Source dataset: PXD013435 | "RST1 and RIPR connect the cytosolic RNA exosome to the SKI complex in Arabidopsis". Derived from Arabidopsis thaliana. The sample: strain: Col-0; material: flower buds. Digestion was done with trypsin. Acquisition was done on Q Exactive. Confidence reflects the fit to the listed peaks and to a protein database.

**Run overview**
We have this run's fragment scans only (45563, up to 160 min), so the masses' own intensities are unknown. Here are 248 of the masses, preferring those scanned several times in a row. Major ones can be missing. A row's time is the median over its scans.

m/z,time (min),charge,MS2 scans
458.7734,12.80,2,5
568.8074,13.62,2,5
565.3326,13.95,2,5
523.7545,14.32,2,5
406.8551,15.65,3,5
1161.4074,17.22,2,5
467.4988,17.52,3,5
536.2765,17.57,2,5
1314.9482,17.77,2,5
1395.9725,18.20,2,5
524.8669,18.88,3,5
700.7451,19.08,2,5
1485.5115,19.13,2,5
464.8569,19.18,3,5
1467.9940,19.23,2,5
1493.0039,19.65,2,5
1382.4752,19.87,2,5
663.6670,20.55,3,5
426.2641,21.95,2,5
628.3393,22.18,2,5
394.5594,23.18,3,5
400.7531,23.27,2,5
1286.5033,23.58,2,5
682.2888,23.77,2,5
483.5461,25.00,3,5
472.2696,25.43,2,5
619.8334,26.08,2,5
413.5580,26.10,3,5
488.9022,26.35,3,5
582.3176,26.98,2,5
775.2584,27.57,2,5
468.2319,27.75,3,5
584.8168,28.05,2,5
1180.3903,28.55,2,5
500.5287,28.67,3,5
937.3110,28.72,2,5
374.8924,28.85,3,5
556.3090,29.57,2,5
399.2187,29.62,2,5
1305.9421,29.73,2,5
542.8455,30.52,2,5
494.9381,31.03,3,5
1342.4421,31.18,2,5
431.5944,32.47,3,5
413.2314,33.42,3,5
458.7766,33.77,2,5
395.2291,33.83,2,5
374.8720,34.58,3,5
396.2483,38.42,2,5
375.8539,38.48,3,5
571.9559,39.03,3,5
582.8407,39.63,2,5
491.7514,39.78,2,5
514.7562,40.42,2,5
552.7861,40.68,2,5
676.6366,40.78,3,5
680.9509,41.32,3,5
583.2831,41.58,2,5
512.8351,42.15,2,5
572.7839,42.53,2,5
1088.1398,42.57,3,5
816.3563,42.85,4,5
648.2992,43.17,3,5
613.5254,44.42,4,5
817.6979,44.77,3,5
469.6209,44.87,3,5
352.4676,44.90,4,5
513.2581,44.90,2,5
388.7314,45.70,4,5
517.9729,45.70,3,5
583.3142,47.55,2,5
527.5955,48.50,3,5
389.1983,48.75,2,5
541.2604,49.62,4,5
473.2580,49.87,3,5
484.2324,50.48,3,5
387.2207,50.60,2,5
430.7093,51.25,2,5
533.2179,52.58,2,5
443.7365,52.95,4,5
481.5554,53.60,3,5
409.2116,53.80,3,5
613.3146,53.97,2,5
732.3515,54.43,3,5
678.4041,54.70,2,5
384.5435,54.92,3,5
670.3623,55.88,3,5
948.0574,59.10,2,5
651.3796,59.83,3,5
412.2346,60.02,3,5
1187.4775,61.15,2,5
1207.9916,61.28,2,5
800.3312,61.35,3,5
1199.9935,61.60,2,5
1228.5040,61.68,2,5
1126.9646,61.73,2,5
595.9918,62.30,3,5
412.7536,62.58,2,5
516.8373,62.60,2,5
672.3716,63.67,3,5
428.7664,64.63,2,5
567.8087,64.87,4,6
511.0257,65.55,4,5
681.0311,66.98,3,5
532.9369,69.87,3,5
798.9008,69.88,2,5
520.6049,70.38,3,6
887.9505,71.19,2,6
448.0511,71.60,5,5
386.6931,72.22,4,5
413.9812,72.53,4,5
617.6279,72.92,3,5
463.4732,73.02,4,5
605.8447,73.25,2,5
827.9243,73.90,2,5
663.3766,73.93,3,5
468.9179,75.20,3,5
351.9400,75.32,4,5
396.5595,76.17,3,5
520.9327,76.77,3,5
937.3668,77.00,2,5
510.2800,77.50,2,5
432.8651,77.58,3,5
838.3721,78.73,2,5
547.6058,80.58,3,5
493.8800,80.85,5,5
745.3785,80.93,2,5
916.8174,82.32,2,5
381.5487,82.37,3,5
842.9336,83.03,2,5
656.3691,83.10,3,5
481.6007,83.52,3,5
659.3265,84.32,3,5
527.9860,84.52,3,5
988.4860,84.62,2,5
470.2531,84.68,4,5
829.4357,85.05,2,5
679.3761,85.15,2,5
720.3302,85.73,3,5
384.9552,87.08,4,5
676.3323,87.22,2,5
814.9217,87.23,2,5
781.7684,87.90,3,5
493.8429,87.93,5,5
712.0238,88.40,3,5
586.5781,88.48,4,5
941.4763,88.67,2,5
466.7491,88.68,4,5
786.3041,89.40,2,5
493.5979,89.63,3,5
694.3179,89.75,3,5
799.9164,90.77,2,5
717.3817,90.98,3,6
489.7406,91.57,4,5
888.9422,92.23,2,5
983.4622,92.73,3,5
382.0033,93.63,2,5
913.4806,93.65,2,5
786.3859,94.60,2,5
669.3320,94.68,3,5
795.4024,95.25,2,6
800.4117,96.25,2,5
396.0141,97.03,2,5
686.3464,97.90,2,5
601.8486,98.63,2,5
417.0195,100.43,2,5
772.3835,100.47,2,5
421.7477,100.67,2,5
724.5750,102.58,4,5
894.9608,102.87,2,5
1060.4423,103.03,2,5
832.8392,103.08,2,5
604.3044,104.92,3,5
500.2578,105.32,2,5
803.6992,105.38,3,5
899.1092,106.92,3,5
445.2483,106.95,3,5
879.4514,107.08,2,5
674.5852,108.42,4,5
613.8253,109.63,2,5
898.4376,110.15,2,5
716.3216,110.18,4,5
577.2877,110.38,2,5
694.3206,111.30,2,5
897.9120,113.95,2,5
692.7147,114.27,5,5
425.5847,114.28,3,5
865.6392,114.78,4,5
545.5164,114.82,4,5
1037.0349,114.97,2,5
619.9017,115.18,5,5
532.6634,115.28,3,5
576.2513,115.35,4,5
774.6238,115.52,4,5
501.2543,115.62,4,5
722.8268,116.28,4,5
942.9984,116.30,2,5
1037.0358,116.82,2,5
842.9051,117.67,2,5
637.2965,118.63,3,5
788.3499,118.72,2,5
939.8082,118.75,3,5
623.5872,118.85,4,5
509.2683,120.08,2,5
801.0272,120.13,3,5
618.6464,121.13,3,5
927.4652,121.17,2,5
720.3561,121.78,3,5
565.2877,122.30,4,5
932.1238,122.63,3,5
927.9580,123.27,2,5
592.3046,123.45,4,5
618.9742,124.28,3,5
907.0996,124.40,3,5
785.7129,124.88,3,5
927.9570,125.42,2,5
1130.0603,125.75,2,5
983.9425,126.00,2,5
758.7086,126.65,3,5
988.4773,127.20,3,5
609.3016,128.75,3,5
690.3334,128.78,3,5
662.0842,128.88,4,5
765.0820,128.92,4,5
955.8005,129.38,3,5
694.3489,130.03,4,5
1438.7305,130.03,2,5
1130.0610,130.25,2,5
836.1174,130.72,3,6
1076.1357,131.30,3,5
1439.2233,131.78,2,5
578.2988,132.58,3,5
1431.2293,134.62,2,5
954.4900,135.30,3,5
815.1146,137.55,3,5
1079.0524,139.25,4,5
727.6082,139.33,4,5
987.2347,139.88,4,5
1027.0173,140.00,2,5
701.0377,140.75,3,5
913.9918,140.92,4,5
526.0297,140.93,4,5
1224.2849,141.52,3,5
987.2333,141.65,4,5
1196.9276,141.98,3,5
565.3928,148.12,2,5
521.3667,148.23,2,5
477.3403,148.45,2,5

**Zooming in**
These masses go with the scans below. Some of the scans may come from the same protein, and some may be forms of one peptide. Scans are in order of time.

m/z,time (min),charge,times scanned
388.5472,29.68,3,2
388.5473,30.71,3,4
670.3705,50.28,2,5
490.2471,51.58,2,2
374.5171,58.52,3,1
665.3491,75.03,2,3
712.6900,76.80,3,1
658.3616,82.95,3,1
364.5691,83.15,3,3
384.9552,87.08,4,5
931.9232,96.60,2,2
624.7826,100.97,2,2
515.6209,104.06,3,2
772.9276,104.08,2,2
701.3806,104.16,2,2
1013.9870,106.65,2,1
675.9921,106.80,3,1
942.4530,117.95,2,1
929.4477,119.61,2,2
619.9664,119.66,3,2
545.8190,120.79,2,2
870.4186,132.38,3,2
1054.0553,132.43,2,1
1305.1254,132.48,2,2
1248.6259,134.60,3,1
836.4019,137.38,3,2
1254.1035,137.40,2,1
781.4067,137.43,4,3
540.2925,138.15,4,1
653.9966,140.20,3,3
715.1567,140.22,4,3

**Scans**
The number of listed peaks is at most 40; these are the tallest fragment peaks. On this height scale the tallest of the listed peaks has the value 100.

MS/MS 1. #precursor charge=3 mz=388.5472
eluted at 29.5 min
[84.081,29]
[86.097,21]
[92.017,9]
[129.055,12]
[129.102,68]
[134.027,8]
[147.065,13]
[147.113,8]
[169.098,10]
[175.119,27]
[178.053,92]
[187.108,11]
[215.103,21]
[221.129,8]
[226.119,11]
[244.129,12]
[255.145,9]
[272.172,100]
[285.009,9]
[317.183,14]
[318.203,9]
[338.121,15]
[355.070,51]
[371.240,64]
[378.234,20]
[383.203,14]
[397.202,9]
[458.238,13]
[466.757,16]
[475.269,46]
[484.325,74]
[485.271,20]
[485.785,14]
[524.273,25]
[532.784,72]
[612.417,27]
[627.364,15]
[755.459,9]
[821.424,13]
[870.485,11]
Proposed peptides: {"VDQDHVVVPR": 0.80}
Explained peaks: 272.172 -> y2+, 532.784 -> y9++, 371.240 -> y3+, 475.269 -> y8++, 175.119 -> y1+, 524.273 -> y9-NH3++, 215.103 -> b2+, 466.757 -> y8-NH3++, 187.108 -> a2+, 255.145 -> y2-NH3+, 397.202 -> b7++

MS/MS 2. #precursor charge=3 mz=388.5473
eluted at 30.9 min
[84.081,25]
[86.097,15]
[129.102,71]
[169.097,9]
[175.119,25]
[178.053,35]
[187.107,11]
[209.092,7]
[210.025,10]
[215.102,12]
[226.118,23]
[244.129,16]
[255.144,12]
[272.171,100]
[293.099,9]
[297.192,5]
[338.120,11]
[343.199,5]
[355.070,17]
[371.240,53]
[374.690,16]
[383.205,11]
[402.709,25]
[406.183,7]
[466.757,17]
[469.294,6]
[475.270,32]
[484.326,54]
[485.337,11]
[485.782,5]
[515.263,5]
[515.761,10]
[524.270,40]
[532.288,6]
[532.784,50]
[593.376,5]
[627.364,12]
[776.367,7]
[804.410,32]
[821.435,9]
Proposed peptides: {"VDQDHVVVPR": 0.90}
Explained peaks: 272.171 -> y2+, 371.240 -> y3+, 175.119 -> y1+, 215.102 -> b2+, 255.144 -> y2-NH3+, 187.107 -> a2+

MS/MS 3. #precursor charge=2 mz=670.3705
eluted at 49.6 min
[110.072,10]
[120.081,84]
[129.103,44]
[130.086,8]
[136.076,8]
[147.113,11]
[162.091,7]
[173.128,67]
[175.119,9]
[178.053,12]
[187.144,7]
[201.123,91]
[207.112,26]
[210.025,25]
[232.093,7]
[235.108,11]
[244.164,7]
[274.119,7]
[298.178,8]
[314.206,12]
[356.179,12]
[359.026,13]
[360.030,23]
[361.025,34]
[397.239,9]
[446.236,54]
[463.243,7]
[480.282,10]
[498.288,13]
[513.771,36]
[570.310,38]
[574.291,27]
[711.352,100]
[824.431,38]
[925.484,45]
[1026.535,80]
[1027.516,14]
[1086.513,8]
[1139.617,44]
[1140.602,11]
Proposed peptides: {"TVITTIHQPSSR": 0.99}
Explained peaks: 711.352 -> y6+, 201.123 -> b2+, 1026.535 -> y9+, 173.128 -> a2+, 446.236 -> y4+, 925.484 -> y8+, 1139.617 -> y10+, 824.431 -> y7+, 570.310 -> y10++, 513.771 -> y9++, 574.291 -> y5+, 498.288 -> b5-H2O+, 314.206 -> b3+, 356.179 -> y6++, 110.072 -> Imm-H, 397.239 -> b4-H2O+, 175.119 -> y1+, 463.243 -> y8++

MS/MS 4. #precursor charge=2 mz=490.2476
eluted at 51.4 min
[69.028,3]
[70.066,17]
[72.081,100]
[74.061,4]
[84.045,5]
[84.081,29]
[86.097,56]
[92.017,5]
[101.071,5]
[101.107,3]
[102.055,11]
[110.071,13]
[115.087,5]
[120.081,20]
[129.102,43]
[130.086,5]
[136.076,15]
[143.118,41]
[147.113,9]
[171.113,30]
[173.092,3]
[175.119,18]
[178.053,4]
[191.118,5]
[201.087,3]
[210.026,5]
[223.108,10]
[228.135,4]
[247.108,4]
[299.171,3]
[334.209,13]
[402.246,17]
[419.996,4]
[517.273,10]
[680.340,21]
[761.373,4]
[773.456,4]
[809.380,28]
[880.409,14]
Proposed peptides: {"VAEYN(+0.98)NIR": 0.98}
Explained peaks: 72.081 -> Imm-V, 86.097 -> Imm-L/I, 143.118 -> a2+, 171.113 -> b2+, 809.380 -> y6+, 680.340 -> y5+, 175.119 -> y1+, 402.246 -> y3+, 136.076 -> Imm-Y, 880.409 -> y7+, 102.055 -> Imm-E, 517.273 -> y4+, 84.045 -> Imm-E-H2O, 228.135 -> int NI, 173.092 -> int AE-CO, 201.087 -> int AE

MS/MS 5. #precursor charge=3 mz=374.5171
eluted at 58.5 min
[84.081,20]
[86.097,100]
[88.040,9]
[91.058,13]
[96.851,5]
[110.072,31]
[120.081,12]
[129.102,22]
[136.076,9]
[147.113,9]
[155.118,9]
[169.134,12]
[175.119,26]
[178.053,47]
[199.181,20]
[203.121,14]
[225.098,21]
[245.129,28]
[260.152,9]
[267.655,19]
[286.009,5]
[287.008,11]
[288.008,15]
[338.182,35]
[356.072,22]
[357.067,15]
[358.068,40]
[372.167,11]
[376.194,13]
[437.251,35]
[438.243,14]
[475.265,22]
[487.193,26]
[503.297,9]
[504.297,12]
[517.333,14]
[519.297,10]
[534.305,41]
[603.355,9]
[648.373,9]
Proposed peptides: {"HSFDTPVYR": 0.99}
Explained peaks: 534.305 -> y4+, 338.182 -> y2+, 437.251 -> y3+, 110.072 -> Imm-H, 175.119 -> y1+, 487.193 -> b4+, 225.098 -> b2+, 267.655 -> y4++, 120.081 -> Imm-F, 372.167 -> b3+, 88.040 -> Imm-D, 136.076 -> Imm-Y

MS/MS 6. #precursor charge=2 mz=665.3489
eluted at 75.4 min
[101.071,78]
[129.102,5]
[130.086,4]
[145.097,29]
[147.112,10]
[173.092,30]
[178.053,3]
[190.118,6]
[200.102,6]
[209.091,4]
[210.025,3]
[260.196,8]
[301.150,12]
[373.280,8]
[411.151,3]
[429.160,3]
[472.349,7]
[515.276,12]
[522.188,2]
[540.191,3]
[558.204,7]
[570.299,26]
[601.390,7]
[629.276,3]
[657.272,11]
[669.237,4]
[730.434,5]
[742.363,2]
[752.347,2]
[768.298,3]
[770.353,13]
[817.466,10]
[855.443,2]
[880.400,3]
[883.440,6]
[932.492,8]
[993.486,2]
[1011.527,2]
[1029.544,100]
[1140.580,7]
Proposed peptides: {"TAQPDSEEVLLK": 0.99}
Explained peaks: 1029.544 -> y9+, 101.071 -> Imm-Q, 173.092 -> b2+, 145.097 -> a2+, 570.299 -> y10-H2O++, 301.150 -> b3+, 515.276 -> y9++, 657.272 -> int PDSEEV, 147.112 -> y1+, 817.466 -> y7+, 260.196 -> y2+, 373.280 -> y3+, 932.492 -> y8+, 1140.580 -> y10-NH3+, 558.204 -> int PDSEE, 472.349 -> y4+, 601.390 -> y5+, 200.102 -> int AQ, 129.102 -> y1-H2O+, 730.434 -> y6+, 130.086 -> y1-NH3+, 429.160 -> int PDSE, 1011.527 -> y9-H2O+

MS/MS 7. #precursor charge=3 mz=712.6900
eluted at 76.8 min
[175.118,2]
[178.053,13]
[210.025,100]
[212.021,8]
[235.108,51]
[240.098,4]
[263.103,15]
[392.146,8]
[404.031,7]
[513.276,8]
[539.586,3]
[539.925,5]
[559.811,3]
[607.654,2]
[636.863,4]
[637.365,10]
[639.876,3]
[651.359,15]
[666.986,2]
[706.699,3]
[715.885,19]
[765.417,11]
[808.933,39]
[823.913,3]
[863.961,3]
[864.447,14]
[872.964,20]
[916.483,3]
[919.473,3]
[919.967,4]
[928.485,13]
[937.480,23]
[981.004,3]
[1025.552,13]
Proposed peptides: {"DFEQSVEAQETRKQELAK": 0.90}
Explained peaks: 235.108 -> a2+, 808.933 -> y14++, 937.480 -> y16++, 872.964 -> y15++, 715.885 -> y12++, 651.359 -> y11++, 263.103 -> b2+, 864.447 -> y15-NH3++, 928.485 -> y16-H2O++, 765.417 -> y13++, 392.146 -> b3+, 863.961 -> y15-H2O++

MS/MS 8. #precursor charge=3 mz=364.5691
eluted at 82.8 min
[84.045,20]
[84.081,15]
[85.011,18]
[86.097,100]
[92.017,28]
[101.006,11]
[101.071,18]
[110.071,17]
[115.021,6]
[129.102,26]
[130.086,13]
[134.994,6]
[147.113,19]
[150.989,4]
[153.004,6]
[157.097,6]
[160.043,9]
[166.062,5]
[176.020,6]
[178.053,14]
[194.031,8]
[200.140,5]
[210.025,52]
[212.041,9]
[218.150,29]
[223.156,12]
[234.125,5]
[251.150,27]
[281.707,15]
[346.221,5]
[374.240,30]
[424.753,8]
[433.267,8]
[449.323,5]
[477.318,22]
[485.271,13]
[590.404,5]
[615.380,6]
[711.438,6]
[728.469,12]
Proposed peptides: {"LLHILQGVAK": 0.99}
Explained peaks: 86.097 -> Imm-L/I, 374.240 -> y4+, 218.150 -> y2+, 251.150 -> int LH, 129.102 -> y1-H2O+, 477.318 -> b4+, 84.045 -> Imm-Q-NH3, 147.113 -> y1+, 101.071 -> Imm-Q, 110.071 -> Imm-H, 84.081 -> Imm-K-NH3, 485.271 -> y5-NH3+, 130.086 -> y1-NH3+, 728.469 -> y7+, 223.156 -> int LH-CO, 433.267 -> y8++, 424.753 -> y8-NH3++, 615.380 -> y6+, 711.438 -> y7-NH3+, 157.097 -> int GV, 449.323 -> a4+, 346.221 -> b3-H2O+, 590.404 -> b5+, 200.140 -> y2-H2O+

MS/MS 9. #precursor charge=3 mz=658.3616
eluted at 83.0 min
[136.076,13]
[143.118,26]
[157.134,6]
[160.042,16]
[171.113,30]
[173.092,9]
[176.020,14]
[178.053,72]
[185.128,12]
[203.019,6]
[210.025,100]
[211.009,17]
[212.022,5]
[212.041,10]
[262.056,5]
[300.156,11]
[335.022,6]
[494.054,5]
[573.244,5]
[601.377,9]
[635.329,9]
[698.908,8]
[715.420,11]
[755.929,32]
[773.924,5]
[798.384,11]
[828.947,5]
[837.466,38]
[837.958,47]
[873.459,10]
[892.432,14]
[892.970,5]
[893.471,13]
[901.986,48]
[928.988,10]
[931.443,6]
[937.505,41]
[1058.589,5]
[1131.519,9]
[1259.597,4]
Proposed peptides: {"VAEYNNIRGQLNAINRK": 0.90}
Explained peaks: 901.986 -> y15++, 937.505 -> y16++, 837.466 -> y14++, 755.929 -> y13++, 171.113 -> b2+, 143.118 -> a2+, 893.471 -> y15-NH3++, 136.076 -> Imm-Y, 185.128 -> int AI, 715.420 -> y6+, 300.156 -> b3+, 928.988 -> y16-NH3++, 601.377 -> y5+, 698.908 -> y12++, 157.134 -> int AI-CO, 828.947 -> y14-NH3++, 892.970 -> y15-H2O++

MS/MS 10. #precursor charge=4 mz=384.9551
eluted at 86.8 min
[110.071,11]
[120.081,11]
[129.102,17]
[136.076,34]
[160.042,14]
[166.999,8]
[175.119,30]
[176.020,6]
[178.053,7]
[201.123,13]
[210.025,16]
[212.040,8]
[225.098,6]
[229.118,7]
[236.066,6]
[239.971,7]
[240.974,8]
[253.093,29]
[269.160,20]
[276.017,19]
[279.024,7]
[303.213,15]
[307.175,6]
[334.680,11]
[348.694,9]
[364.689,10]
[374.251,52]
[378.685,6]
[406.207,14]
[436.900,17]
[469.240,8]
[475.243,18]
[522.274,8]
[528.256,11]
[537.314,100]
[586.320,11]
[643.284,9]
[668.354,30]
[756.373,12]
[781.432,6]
Proposed peptides: {"IDHKFDLMYAKR": 0.99}
Explained peaks: 537.314 -> y4+, 374.251 -> y3+, 136.076 -> Imm-Y, 175.119 -> y1+, 668.354 -> y5+, 253.093 -> int DH, 269.160 -> y4++, 475.243 -> y11+++, 436.900 -> y10+++, 303.213 -> y2+, 201.123 -> a2+, 756.373 -> b6+, 586.320 -> y9++, 334.680 -> y5++, 120.081 -> Imm-F, 528.256 -> int DHKF, 110.071 -> Imm-H, 522.274 -> y8++, 229.118 -> b2+, 378.685 -> b6++, 225.098 -> int DH-CO, 781.432 -> y6+

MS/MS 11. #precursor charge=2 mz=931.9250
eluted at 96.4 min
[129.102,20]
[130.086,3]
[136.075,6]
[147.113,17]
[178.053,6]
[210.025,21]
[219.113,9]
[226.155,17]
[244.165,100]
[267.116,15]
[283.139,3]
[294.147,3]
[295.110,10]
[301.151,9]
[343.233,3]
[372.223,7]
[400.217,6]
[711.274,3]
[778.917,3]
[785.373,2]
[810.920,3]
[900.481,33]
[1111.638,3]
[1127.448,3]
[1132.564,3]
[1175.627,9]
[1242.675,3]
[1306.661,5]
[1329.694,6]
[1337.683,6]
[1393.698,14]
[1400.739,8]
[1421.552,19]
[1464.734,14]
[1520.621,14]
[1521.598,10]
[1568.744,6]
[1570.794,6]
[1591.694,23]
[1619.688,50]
Proposed peptides: {"YMAC(+57.02)C(+57.02)LMYRGDVVPK": 0.90}
Explained peaks: 244.165 -> y2+, 1619.688 -> b13+, 1591.694 -> a13+, 129.102 -> y1-H2O+, 1421.552 -> b11+, 147.113 -> y1+, 226.155 -> y2-H2O+, 267.116 -> a2+, 1520.621 -> b12+, 295.110 -> b2+, 136.075 -> Imm-Y, 1337.683 -> y11+, 1568.744 -> y13+, 711.274 -> b11++, 343.233 -> y3+, 130.086 -> y1-NH3+
Another precursor seems to contribute: SGVGVASMGVMRPELVM(+15.99)K (2+), giving 294.147 -> y2+, 301.151 -> b4+, 400.217 -> b5+, 1132.564 -> b12+, 1175.627 -> y10+, 1306.661 -> y11+, 1393.698 -> y12+, 1464.734 -> y13+

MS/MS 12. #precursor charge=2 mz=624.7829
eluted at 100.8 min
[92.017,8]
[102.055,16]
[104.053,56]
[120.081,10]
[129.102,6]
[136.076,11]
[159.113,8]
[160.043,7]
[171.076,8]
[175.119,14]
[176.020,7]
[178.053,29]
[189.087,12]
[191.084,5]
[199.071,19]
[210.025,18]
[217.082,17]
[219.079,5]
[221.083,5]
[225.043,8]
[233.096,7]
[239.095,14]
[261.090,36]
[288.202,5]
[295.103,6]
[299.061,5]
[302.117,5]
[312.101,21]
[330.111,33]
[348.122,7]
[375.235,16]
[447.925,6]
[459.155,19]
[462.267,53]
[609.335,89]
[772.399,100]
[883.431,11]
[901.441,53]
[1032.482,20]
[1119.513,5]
Proposed peptides: {"ESMEYFSSLR": 0.99}
Explained peaks: 772.399 -> y6+, 609.335 -> y5+, 104.053 -> Imm-M, 901.441 -> y7+, 462.267 -> y4+, 261.090 -> int ME, 330.111 -> b3-H2O+, 1032.482 -> y8+, 199.071 -> b2-H2O+, 459.155 -> b4-H2O+, 217.082 -> b2+, 102.055 -> a1+, 375.235 -> y3+, 175.119 -> y1+, 189.087 -> a2+, 136.076 -> Imm-Y, 883.431 -> y7-H2O+, 120.081 -> Imm-F, 233.096 -> int ME-CO, 348.122 -> b3+, 288.202 -> y2+, 191.084 -> int SM-CO, 1119.513 -> y9+, 219.079 -> int SM

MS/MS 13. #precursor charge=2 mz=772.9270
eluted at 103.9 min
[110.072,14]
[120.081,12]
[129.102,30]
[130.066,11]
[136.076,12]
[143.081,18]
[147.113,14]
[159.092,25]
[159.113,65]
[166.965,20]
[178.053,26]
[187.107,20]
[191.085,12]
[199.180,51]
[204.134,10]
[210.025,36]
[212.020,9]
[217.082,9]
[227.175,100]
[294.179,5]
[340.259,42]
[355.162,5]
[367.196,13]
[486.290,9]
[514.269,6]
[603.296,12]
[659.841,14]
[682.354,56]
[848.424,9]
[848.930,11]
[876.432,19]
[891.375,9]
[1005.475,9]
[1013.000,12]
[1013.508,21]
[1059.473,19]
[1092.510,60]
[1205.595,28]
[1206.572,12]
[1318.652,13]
Proposed peptides: {"LLLISEGHPAFYGK": 0.99}
Explained peaks: 227.175 -> b2+, 1092.510 -> y10+, 682.354 -> y6+, 199.180 -> a2+, 340.259 -> b3+, 129.102 -> y1-H2O+, 1205.595 -> y11+, 187.107 -> y2-NH3+, 876.432 -> y8+, 147.113 -> y1+, 110.072 -> Imm-H, 659.841 -> y12++, 367.196 -> y3+, 136.076 -> Imm-Y, 603.296 -> y11++, 120.081 -> Imm-F, 204.134 -> y2+, 217.082 -> int SE, 1005.475 -> y9+, 514.269 -> y4+

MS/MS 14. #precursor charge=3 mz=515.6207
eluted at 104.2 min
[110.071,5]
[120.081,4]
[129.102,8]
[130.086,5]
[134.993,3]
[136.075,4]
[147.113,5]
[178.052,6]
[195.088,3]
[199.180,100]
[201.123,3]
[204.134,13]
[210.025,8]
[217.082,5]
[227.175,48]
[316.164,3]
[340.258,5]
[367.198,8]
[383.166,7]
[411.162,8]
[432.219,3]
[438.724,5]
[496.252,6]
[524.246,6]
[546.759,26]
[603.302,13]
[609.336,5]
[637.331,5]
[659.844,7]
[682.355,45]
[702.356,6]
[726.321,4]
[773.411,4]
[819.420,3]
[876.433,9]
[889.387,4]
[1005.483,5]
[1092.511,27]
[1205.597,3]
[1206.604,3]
The same neutral mass as scan 13, at another charge and at about the same time. The peaks in common include that scan's y3+, y6+, y8+, y9+, y10+, y11+, y11++ and y12++.
Proposed peptides: {"LLLISEGHPAFYGK": 0.99}
Explained peaks: 199.180 -> a2+, 227.175 -> b2+, 682.355 -> y6+, 1092.511 -> y10+, 546.759 -> y10++, 204.134 -> y2+, 603.302 -> y11++, 876.433 -> y8+, 129.102 -> y1-H2O+, 367.198 -> y3+, 411.162 -> int SEGH, 659.844 -> y12++, 496.252 -> y4-H2O+, 340.258 -> b3+, 147.113 -> y1+, 217.082 -> int SE, 110.071 -> Imm-H, 1005.483 -> y9+, 438.724 -> y8++, 130.086 -> y1-NH3+, 120.081 -> Imm-F, 136.075 -> Imm-Y, 201.123 -> int IS, 195.088 -> int GH, 819.420 -> y7+, 1206.604 -> y11+ 13C, 1205.597 -> y11+, 316.164 -> int PAF

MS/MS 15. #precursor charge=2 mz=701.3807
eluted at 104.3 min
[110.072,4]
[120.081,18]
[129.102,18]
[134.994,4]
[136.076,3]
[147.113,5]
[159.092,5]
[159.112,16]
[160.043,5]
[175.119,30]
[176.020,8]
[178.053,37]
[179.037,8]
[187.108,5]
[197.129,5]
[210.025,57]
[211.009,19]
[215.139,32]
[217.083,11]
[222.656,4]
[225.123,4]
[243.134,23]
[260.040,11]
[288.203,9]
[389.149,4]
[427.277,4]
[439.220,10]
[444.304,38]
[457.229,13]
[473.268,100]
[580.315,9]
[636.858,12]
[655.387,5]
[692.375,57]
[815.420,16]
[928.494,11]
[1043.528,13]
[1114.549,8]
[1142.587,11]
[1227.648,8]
Proposed peptides: {"EIVDLC(+57.02)LDRIR": 0.99}
Explained peaks: 473.268 -> y7++, 692.375 -> parent-H2O++, 444.304 -> y3+, 215.139 -> a2+, 175.119 -> y1+, 243.134 -> b2+, 815.420 -> y6-NH3+, 457.229 -> b4+, 1043.528 -> y8-NH3+, 636.858 -> y10++, 1142.587 -> y9-NH3+, 928.494 -> y7-NH3+, 439.220 -> b4-H2O+, 580.315 -> y9++, 288.203 -> y2+, 1114.549 -> b9+, 1227.648 -> b10+, 655.387 -> y5-NH3+, 389.149 -> int DLC(+57.02), 427.277 -> y3-NH3+, 225.123 -> b2-H2O+

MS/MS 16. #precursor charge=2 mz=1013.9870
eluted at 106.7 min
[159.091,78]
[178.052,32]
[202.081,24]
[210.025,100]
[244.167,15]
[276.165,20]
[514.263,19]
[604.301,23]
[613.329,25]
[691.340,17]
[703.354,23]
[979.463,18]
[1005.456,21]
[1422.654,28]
Proposed peptides: {"GFQVRDFEQSVEAQETR via the M+1 peak": 0.90}
Explained peaks: 1422.654 -> b12+, 703.354 -> b6+, 604.301 -> y5+, 276.165 -> y2+, 979.463 -> b8+

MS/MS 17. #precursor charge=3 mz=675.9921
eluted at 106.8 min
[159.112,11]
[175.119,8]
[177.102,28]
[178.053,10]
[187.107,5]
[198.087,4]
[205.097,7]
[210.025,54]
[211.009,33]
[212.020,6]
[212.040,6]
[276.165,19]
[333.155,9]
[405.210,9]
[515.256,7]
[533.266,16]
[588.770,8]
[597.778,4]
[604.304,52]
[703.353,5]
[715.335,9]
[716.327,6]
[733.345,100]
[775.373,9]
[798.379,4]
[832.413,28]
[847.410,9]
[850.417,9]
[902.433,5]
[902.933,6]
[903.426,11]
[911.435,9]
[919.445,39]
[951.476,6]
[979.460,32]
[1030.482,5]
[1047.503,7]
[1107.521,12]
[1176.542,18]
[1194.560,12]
Proposed peptides: {"GFQVRDFEQSVEAQETR": 0.99}
Explained peaks: 733.345 -> y6+, 604.304 -> y5+, 919.445 -> y8+, 979.460 -> b8+, 832.413 -> y7+, 177.102 -> a2+, 276.165 -> y2+, 1176.542 -> y10+, 533.266 -> y4+, 1107.521 -> b9+, 1194.560 -> b10+, 159.112 -> int SV-CO, 911.435 -> y15++, 715.335 -> y6-H2O+, 333.155 -> b3+, 405.210 -> y3+, 850.417 -> b7+, 847.410 -> y14++, 175.119 -> y1+, 588.770 -> y10++, 515.256 -> y4-H2O+, 1047.503 -> y9+, 205.097 -> b2+, 187.107 -> int SV, 1030.482 -> y9-NH3+, 703.353 -> b6+, 597.778 -> b10++

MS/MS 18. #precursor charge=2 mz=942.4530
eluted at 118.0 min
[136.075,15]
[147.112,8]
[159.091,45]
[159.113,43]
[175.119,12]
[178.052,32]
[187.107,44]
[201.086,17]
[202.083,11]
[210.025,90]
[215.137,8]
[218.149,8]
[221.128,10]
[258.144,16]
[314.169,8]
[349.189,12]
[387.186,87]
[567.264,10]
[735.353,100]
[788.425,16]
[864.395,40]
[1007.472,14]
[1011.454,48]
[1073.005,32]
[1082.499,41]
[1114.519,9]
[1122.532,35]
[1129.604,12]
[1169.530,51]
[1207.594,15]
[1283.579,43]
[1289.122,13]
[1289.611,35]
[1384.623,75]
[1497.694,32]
Proposed peptides: {"SVAEITNSAFEPASMMAK": 0.99}
Explained peaks: 735.353 -> y7+, 387.186 -> b4+, 1384.623 -> y13+, 1169.530 -> y11+, 1011.454 -> y9+, 187.107 -> b2+, 1283.579 -> y12+, 159.113 -> a2+, 1082.499 -> y10+, 864.395 -> y8+, 1497.694 -> y14+, 201.086 -> int AE, 258.144 -> b3+, 349.189 -> y3+, 202.083 -> int NS, 567.264 -> y5+, 314.169 -> int AEI, 218.149 -> y2+, 215.137 -> int IT, 147.112 -> y1+

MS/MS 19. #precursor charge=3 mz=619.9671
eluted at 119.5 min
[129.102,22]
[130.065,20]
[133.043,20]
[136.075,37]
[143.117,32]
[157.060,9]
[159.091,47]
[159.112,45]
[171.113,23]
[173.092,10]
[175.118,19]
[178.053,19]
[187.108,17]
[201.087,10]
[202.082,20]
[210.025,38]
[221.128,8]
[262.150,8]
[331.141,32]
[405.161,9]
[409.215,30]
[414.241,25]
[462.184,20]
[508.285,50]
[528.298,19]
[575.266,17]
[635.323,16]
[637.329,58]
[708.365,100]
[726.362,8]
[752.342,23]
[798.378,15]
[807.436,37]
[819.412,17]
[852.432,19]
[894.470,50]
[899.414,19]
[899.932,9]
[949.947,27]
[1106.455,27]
Proposed peptides: {"AVC(+57.02)MISNSTSVAEVFSR": 0.99}
Explained peaks: 708.365 -> y6+, 637.329 -> y5+, 508.285 -> y4+, 894.470 -> y8+, 159.112 -> int SV-CO, 807.436 -> y7+, 143.117 -> a2+, 331.141 -> b3+, 409.215 -> y3+, 171.113 -> b2+, 202.082 -> int SN, 462.184 -> b4+, 133.043 -> Imm-C(cam), 175.118 -> y1+, 575.266 -> b5+, 187.108 -> int SV, 201.087 -> int AE, 173.092 -> int AE-CO, 405.161 -> int C(+57.02)MI, 262.150 -> y2+

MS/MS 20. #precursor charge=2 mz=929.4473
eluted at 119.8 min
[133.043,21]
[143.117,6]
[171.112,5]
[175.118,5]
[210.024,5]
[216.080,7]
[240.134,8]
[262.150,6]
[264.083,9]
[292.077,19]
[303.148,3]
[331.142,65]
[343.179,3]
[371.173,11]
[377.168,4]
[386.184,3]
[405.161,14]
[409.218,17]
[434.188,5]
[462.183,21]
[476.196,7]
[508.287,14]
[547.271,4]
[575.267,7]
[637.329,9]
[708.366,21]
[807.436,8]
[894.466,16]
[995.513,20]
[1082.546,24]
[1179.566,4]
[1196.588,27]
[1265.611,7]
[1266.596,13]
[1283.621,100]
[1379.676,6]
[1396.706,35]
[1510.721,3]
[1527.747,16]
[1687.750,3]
The same neutral mass as scan 19, in a different charge state and at about the same time. The peaks in common include that scan's y1+, y2+, y3+, y4+, y5+, y6+, y7+ and y8+.
Proposed peptides: {"AVC(+57.02)MISNSTSVAEVFSR": 0.99}
Explained peaks: 1283.621 -> y12+, 331.142 -> b3+, 1396.706 -> y13+, 1196.588 -> y11+, 1082.546 -> y10+, 708.366 -> y6+, 462.183 -> b4+, 133.043 -> Imm-C(cam), 995.513 -> y9+, 292.077 -> int C(+57.02)M, 409.218 -> y3+, 1527.747 -> y14+, 894.466 -> y8+, 508.287 -> y4+, 405.161 -> int C(+57.02)MI, 1266.596 -> y12-NH3+, 264.083 -> int C(+57.02)M-CO, 637.329 -> y5+, 807.436 -> y7+, 1265.611 -> y12-H2O+, 575.267 -> b5+, 143.117 -> a2+, 262.150 -> y2+, 1379.676 -> y13-NH3+, 171.112 -> b2+, 434.188 -> a4+, 175.118 -> y1+, 547.271 -> a5+, 1179.566 -> y11-NH3+, 303.148 -> a3+, 1510.721 -> y14-NH3+

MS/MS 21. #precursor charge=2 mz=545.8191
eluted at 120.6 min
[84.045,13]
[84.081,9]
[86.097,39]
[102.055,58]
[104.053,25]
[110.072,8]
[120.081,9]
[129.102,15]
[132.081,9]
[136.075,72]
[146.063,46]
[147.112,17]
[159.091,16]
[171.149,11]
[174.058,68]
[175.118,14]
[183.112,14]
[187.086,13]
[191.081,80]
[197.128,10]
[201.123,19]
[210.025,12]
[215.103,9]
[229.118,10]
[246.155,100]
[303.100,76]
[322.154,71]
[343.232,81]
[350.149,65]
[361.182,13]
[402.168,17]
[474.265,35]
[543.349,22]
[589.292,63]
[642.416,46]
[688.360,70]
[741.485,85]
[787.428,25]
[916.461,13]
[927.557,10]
Proposed peptides: {"YWVVSLPVK": 0.99}
Explained peaks: 741.485 -> y7+, 343.232 -> y3+, 136.075 -> Imm-Y, 322.154 -> a2+, 350.149 -> b2+, 642.416 -> y6+, 86.097 -> Imm-L/I, 543.349 -> y5+, 147.112 -> y1+, 159.091 -> Imm-W, 129.102 -> y1-H2O+, 927.557 -> y8+, 84.081 -> Imm-K-NH3

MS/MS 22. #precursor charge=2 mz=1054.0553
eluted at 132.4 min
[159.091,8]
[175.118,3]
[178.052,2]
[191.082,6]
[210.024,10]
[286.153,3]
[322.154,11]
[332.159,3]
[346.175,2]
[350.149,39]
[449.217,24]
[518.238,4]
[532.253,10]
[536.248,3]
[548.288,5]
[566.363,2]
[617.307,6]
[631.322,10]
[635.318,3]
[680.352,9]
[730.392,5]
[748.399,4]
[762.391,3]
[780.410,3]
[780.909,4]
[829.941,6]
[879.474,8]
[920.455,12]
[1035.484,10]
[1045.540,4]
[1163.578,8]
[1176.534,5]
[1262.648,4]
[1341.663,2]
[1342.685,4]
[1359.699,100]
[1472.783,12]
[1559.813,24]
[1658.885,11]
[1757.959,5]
Relative to scan 21, the neutral mass is about 1016.47 Da heavier. Shared peaks include that scan's b2+. Shifted by that mass: that scan's y1+ to 1163.578 (y10+ here), y3+ to 1359.699 (y12+ here), y5+ to 1559.813 (y14+ here), y6+ to 1658.885 (y15+ here), y7+ to 1757.959 (y16+ here).
Proposed peptides: {"YWVVSLPVKDSASSLWNR": 0.99}
Explained peaks: 1359.699 -> y12+, 350.149 -> b2+, 1559.813 -> y14+, 449.217 -> b3+, 1472.783 -> y13+, 920.455 -> y8+, 1658.885 -> y15+, 322.154 -> a2+, 1035.484 -> y9+, 680.352 -> y12++, 159.091 -> Imm-W, 1163.578 -> y10+, 879.474 -> y16++, 617.307 -> b5-H2O+, 829.941 -> y15++, 730.392 -> b6-H2O+, 1757.959 -> y16+, 548.288 -> b4+, 748.399 -> b6+, 1262.648 -> y11+, 1045.540 -> parent-NH3++, 780.909 -> y14++ 13C, 286.153 -> int WV, 635.318 -> b5+, 780.410 -> y14++, 175.118 -> y1+, 762.391 -> y6+

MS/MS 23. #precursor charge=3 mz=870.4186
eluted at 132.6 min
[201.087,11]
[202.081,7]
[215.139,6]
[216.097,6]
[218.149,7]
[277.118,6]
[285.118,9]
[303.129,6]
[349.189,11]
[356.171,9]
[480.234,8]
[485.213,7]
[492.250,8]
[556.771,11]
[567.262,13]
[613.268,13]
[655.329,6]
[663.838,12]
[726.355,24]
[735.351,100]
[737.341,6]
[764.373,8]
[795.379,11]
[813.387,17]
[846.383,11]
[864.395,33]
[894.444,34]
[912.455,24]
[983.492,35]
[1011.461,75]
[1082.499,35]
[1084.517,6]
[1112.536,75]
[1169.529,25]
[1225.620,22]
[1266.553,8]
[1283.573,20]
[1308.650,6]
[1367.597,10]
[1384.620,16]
Relative to scan 18, the neutral mass is about 725.34 Da heavier. Recurring here: scan 18's y5+, y7+, y8+, y9+, y10+, y11+, y12+ and y13+. Moved by the same mass: that scan's b2+ to 912.455 (b8+ here), b3+ to 983.492 (b9+ here), b4+ to 1112.536 (b10+ here).
Proposed peptides: {"AFHEQLSVAEITNSAFEPASMMAK": 0.99}
Explained peaks: 735.351 -> y7+, 1112.536 -> b10+, 1011.461 -> y9+, 983.492 -> b9+, 1082.499 -> y10+, 894.444 -> b8-H2O+, 864.395 -> y8+, 1169.529 -> y11+, 726.355 -> b6+, 912.455 -> b8+, 1225.620 -> b11+, 1283.573 -> y12+, 813.387 -> b7+, 1384.620 -> y13+, 567.262 -> y5+, 613.268 -> b5+, 663.838 -> b12++, 846.383 -> y8-H2O+, 201.087 -> int AE, 349.189 -> y3+, 556.771 -> b10++, 795.379 -> b7-H2O+, 1367.597 -> y13-NH3+, 285.118 -> int TNS-H2O, 356.171 -> b3+, 480.234 -> y4+, 1266.553 -> y12-NH3+, 492.250 -> b9++, 764.373 -> b14++, 485.213 -> b4+, 202.081 -> int NS, 218.149 -> y2+, 216.097 -> int TN, 215.139 -> int IT, 303.129 -> int TNS, 277.118 -> int FE, 655.329 -> b12-NH3++, 1308.650 -> b12-H2O+

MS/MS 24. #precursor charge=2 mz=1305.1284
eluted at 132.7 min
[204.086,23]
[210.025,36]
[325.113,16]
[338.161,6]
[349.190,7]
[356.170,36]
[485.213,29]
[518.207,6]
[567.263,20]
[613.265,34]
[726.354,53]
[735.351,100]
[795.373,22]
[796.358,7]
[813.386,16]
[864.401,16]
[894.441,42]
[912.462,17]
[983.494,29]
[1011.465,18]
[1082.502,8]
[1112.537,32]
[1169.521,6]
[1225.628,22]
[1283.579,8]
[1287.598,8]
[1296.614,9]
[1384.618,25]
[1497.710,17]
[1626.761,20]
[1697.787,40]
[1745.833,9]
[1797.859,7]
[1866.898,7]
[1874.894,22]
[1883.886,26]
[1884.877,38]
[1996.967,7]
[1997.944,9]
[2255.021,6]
Same neutral mass as scan 23, at another charge and at about the same time. Shared peaks include scan 23's y5+, y7+, y8+, y9+, y10+, y11+, y12+ and y13+.
Proposed peptides: {"AFHEQLSVAEITNSAFEPASMMAK": 0.99}
Explained peaks: 735.351 -> y7+, 726.354 -> b6+, 894.441 -> b8-H2O+, 1697.787 -> y16+, 1884.877 -> y18+ 13C, 356.170 -> b3+, 613.265 -> b5+, 1112.537 -> b10+, 485.213 -> b4+, 983.494 -> b9+, 1883.886 -> y18+, 1384.618 -> y13+, 1225.628 -> b11+, 1874.894 -> b17+, 795.373 -> b7-H2O+, 567.263 -> y5+, 1626.761 -> y15+, 1011.465 -> y9+, 1497.710 -> y14+, 912.462 -> b8+, 864.401 -> y8+, 813.386 -> b7+, 1296.614 -> parent-NH3++, 1745.833 -> b16+, 1283.579 -> y12+, 1082.502 -> y10+, 1996.967 -> y19+, 349.190 -> y3+, 796.358 -> b7-NH3+, 1169.521 -> y11+, 338.161 -> b3-H2O+, 518.207 -> int PASMM

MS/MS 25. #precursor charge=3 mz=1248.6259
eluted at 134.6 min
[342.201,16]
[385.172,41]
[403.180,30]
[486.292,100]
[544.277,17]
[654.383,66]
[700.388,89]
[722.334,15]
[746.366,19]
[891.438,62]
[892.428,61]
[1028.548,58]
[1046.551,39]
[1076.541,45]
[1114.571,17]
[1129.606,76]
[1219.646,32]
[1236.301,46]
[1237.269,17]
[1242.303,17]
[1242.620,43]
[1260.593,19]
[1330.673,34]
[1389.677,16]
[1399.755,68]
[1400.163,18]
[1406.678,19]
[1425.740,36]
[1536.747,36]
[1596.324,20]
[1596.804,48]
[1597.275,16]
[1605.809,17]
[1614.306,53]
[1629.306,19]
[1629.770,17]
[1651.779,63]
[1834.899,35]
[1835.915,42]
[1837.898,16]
Proposed peptides: no reliable match

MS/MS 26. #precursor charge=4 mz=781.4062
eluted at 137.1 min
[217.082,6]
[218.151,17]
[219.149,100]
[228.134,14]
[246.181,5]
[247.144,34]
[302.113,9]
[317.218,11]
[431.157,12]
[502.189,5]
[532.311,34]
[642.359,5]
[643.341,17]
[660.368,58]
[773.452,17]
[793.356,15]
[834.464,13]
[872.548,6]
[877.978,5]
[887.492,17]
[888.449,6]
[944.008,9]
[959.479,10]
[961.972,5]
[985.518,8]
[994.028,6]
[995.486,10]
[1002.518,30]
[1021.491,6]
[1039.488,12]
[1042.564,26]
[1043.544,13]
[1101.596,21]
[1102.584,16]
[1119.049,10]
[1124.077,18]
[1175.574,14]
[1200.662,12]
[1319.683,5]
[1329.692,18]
Proposed peptides: {"FVWDEAKYPTMSPLKEVVDNIQSQVAK": 0.99}
Explained peaks: 219.149 -> a2+, 660.368 -> y6+, 532.311 -> y5+, 247.144 -> b2+, 1002.518 -> y9+, 1042.564 -> y19++, 1101.596 -> y10+, 1124.077 -> y20++, 1329.692 -> y12+, 643.341 -> y6-NH3+, 218.151 -> y2+, 773.452 -> y7+, 887.492 -> y8+, 228.134 -> int NI, 1175.574 -> b20++, 834.464 -> y15++, 1200.662 -> y11+, 431.157 -> int WDE, 1039.488 -> b8+, 317.218 -> y3+, 959.479 -> y25+++, 302.113 -> int WD, 985.518 -> y18-NH3++, 888.449 -> b15-H2O++, 1021.491 -> b8-H2O+, 994.028 -> y18++, 877.978 -> y16++, 642.359 -> y6-H2O+, 961.972 -> b16++, 502.189 -> int WDEA

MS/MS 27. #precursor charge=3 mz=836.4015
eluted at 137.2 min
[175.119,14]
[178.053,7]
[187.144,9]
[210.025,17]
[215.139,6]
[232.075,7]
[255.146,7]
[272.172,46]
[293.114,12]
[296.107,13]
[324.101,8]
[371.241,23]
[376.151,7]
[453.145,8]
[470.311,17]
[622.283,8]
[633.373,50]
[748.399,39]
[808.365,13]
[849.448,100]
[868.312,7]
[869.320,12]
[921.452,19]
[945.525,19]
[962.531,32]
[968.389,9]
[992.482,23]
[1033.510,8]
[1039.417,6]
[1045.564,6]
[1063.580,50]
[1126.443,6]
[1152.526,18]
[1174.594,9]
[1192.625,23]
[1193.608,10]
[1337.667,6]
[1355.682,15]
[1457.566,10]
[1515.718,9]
Proposed peptides: {"YSQKDWLAC(+57.02)YETLTDYVVPR": 0.99}
Explained peaks: 849.448 -> y7+, 633.373 -> y5+, 1063.580 -> y9+, 272.172 -> y2+, 748.399 -> y6+, 962.531 -> y8+, 1192.625 -> y10+, 371.241 -> y3+, 992.482 -> b8+, 921.452 -> b7+, 1152.526 -> b9+, 470.311 -> y4+, 1355.682 -> y11+, 175.119 -> y1+, 808.365 -> b6+, 296.107 -> int C(+57.02)Y-CO, 293.114 -> int YE, 1515.718 -> y12+, 187.144 -> int TL-CO, 453.145 -> int C(+57.02)YE, 622.283 -> b5+, 324.101 -> int C(+57.02)Y, 255.146 -> y2-NH3+, 232.075 -> int AC(+57.02), 215.139 -> int TL, 1337.667 -> y11-H2O+, 1045.564 -> y9-H2O+

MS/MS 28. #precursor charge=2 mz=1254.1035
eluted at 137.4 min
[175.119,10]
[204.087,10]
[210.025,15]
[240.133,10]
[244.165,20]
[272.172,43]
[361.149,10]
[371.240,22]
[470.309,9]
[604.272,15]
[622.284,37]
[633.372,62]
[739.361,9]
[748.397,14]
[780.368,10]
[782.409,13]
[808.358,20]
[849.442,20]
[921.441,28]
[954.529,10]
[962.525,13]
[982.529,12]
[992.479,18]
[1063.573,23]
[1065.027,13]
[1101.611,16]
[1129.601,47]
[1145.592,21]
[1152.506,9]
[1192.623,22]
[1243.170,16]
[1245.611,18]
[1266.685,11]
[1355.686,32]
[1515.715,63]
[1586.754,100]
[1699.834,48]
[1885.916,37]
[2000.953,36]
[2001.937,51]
Same neutral mass as scan 27, at another charge and at about the same time. The peaks in common include that scan's y5+, y6+, y7+, y8+, y9+, y10+, y11+ and y12+.
Proposed peptides: {"YSQKDWLAC(+57.02)YETLTDYVVPR": 0.99}
Explained peaks: 1586.754 -> y13+, 1515.715 -> y12+, 633.372 -> y5+, 1699.834 -> y14+, 272.172 -> y2+, 622.284 -> b5+, 1885.916 -> y15+, 2000.953 -> y16+, 1355.686 -> y11+, 921.441 -> b7+, 1063.573 -> y9+, 1192.623 -> y10+, 371.240 -> y3+, 808.358 -> b6+, 849.442 -> y7+, 992.479 -> b8+, 604.272 -> b5-H2O+, 748.397 -> y6+, 962.525 -> y8+, 1065.027 -> y17++, 780.368 -> a6+, 175.119 -> y1+, 361.149 -> b3-H2O+, 470.309 -> y4+, 1152.506 -> b9+

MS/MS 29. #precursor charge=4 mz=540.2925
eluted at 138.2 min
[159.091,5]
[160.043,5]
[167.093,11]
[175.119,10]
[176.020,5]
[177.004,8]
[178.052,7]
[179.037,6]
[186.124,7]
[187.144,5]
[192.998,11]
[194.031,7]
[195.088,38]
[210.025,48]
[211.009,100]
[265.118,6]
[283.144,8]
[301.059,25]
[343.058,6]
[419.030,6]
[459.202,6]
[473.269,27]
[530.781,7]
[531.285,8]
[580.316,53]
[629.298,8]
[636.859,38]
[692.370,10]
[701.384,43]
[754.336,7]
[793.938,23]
Against scan 15, this peptide measures about 756.39 Da heavier. Recurring here: that scan's y1+, y7++, y9++ and y10++.
Proposed peptides: {"GHYTIGKEIVDLC(+57.02)LDRIR": 0.99}
Explained peaks: 580.316 -> y9++, 701.384 -> y11++, 636.859 -> y10++, 195.088 -> b2+, 473.269 -> y7++, 793.938 -> y13++, 167.093 -> a2+, 692.370 -> y11-H2O++, 175.119 -> y1+, 531.285 -> y8++ 13C, 629.298 -> b6+, 186.124 -> int GK, 530.781 -> y8++, 265.118 -> int YT, 459.202 -> b4+

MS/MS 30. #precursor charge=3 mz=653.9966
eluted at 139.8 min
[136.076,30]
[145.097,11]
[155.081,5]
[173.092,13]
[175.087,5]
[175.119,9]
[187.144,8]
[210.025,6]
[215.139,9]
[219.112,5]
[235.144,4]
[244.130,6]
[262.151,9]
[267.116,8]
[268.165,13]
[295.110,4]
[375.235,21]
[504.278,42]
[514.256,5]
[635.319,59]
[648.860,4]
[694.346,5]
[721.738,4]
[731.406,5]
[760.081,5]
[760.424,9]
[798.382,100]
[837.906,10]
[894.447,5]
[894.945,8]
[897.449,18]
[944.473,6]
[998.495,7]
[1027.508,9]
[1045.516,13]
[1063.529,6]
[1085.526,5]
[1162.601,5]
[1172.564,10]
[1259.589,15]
Proposed peptides: no peptide assigned

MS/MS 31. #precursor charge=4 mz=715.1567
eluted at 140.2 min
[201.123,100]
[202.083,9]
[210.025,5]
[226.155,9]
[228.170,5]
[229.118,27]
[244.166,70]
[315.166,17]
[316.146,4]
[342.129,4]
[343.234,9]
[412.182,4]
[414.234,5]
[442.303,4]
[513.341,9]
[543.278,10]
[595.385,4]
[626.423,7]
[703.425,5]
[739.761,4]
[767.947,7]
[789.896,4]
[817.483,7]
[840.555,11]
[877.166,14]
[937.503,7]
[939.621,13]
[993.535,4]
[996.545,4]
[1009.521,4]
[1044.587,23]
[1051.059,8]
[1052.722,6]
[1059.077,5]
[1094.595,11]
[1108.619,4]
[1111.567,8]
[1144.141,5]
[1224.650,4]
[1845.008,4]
Proposed peptides: {"DLSNLVKPEDIVESEHLVTLLAVVPK": 0.99}
Explained peaks: 201.123 -> a2+, 244.166 -> y2+, 229.118 -> b2+, 1044.587 -> y19++, 315.166 -> int LSN, 877.166 -> y24+++, 939.621 -> y9+, 840.555 -> y8+, 543.278 -> b5+, 202.083 -> int SN, 226.155 -> y2-H2O+, 343.234 -> y3+, 513.341 -> y5+, 1111.567 -> b10+, 767.947 -> y14++, 817.483 -> y15++, 626.423 -> y6+, 414.234 -> int SNLV, 228.170 -> int VK, 703.425 -> y13++, 595.385 -> y11++, 1108.619 -> y20++, 316.146 -> b3+, 412.182 -> b4-H2O+, 996.545 -> b9+, 342.129 -> int PED, 1009.521 -> b18++, 1224.650 -> b11+, 442.303 -> y4+

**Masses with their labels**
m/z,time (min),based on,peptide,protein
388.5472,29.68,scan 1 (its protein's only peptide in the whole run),VDQDHVVVPR (uncertain),"CYP86C2 (A0A178V8U5), if the peptide is right (rests on one peptide)"
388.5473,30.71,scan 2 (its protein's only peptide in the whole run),VDQDHVVVPR,CYP86C2 (A0A178V8U5) (rests on one peptide)
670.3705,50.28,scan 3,TVITTIHQPSSR,ABCG26 (or a close relative)
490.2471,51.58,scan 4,VAEYN(+0.98)NIR,VHA-C
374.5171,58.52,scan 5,HSFDTPVYR,VHA-C
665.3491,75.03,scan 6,TAQPDSEEVLLK,ABCG26
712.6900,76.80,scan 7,DFEQSVEAQETRKQELAK,VHA-C
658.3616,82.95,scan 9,VAEYNNIRGQLNAINRK,VHA-C
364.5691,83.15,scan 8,LLHILQGVAK,ABCG26
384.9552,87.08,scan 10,IDHKFDLMYAKR,TUBA2 (or a close relative)
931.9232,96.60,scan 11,YMAC(+57.02)C(+57.02)LMYRGDVVPK,TUBA2 (or a close relative)
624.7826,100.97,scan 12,ESMEYFSSLR,ABCG26
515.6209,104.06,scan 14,LLLISEGHPAFYGK,ABCG26
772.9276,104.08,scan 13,LLLISEGHPAFYGK,ABCG26
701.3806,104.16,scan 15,EIVDLC(+57.02)LDRIR,TUBA2 (or a close relative)
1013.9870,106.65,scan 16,GFQVRDFEQSVEAQETR via the M+1 peak,VHA-C
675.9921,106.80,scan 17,GFQVRDFEQSVEAQETR,VHA-C
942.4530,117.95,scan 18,SVAEITNSAFEPASMMAK,TUBA2 (or a close relative)
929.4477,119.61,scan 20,AVC(+57.02)MISNSTSVAEVFSR,TUBA2 (or a close relative)
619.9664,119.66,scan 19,AVC(+57.02)MISNSTSVAEVFSR,TUBA2 (or a close relative)
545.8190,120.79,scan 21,YWVVSLPVK,VHA-C
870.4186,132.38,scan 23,AFHEQLSVAEITNSAFEPASMMAK,TUBA2 (or a close relative)
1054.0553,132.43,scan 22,YWVVSLPVKDSASSLWNR,VHA-C
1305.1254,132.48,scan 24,AFHEQLSVAEITNSAFEPASMMAK,TUBA2 (or a close relative)
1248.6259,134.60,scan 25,no label,-
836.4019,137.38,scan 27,YSQKDWLAC(+57.02)YETLTDYVVPR,VHA-C
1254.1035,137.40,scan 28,YSQKDWLAC(+57.02)YETLTDYVVPR,VHA-C
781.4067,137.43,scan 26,FVWDEAKYPTMSPLKEVVDNIQSQVAK,VHA-C
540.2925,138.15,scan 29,GHYTIGKEIVDLC(+57.02)LDRIR,TUBA2 (or a close relative)
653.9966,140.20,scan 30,no label,-
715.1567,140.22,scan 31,DLSNLVKPEDIVESEHLVTLLAVVPK,VHA-C

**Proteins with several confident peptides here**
- Scans 3, 6, 8, 12, 13 and 14: 5 peptides of ABC transporter G family member 26 (ABCG26, Q9LK50). These scans cover residues 267-276, 280-291, 299-312, 315-324 and 359-370 of its 685 residues. 1 of the peptides could also come from a close relative.
- Scans 4, 5, 7, 9, 16, 17, 21, 22, 26, 27, 28 and 31: 10 peptides of V-type proton ATPase subunit C (VHA-C, Q9SDS7). These scans cover residues 5-22, 30-38, 105-131, 140-156, 165-210 and 244-266 of its 375 residues.
- Scans 10, 11, 15, 18, 19, 20, 23, 24 and 29: 7 peptides of Tubulin alpha-2 chain (TUBA2, B9DGT7). These scans cover residues 106-123, 281-304, 312-326 and 374-402 of its 450 residues. Each could also come from a close relative.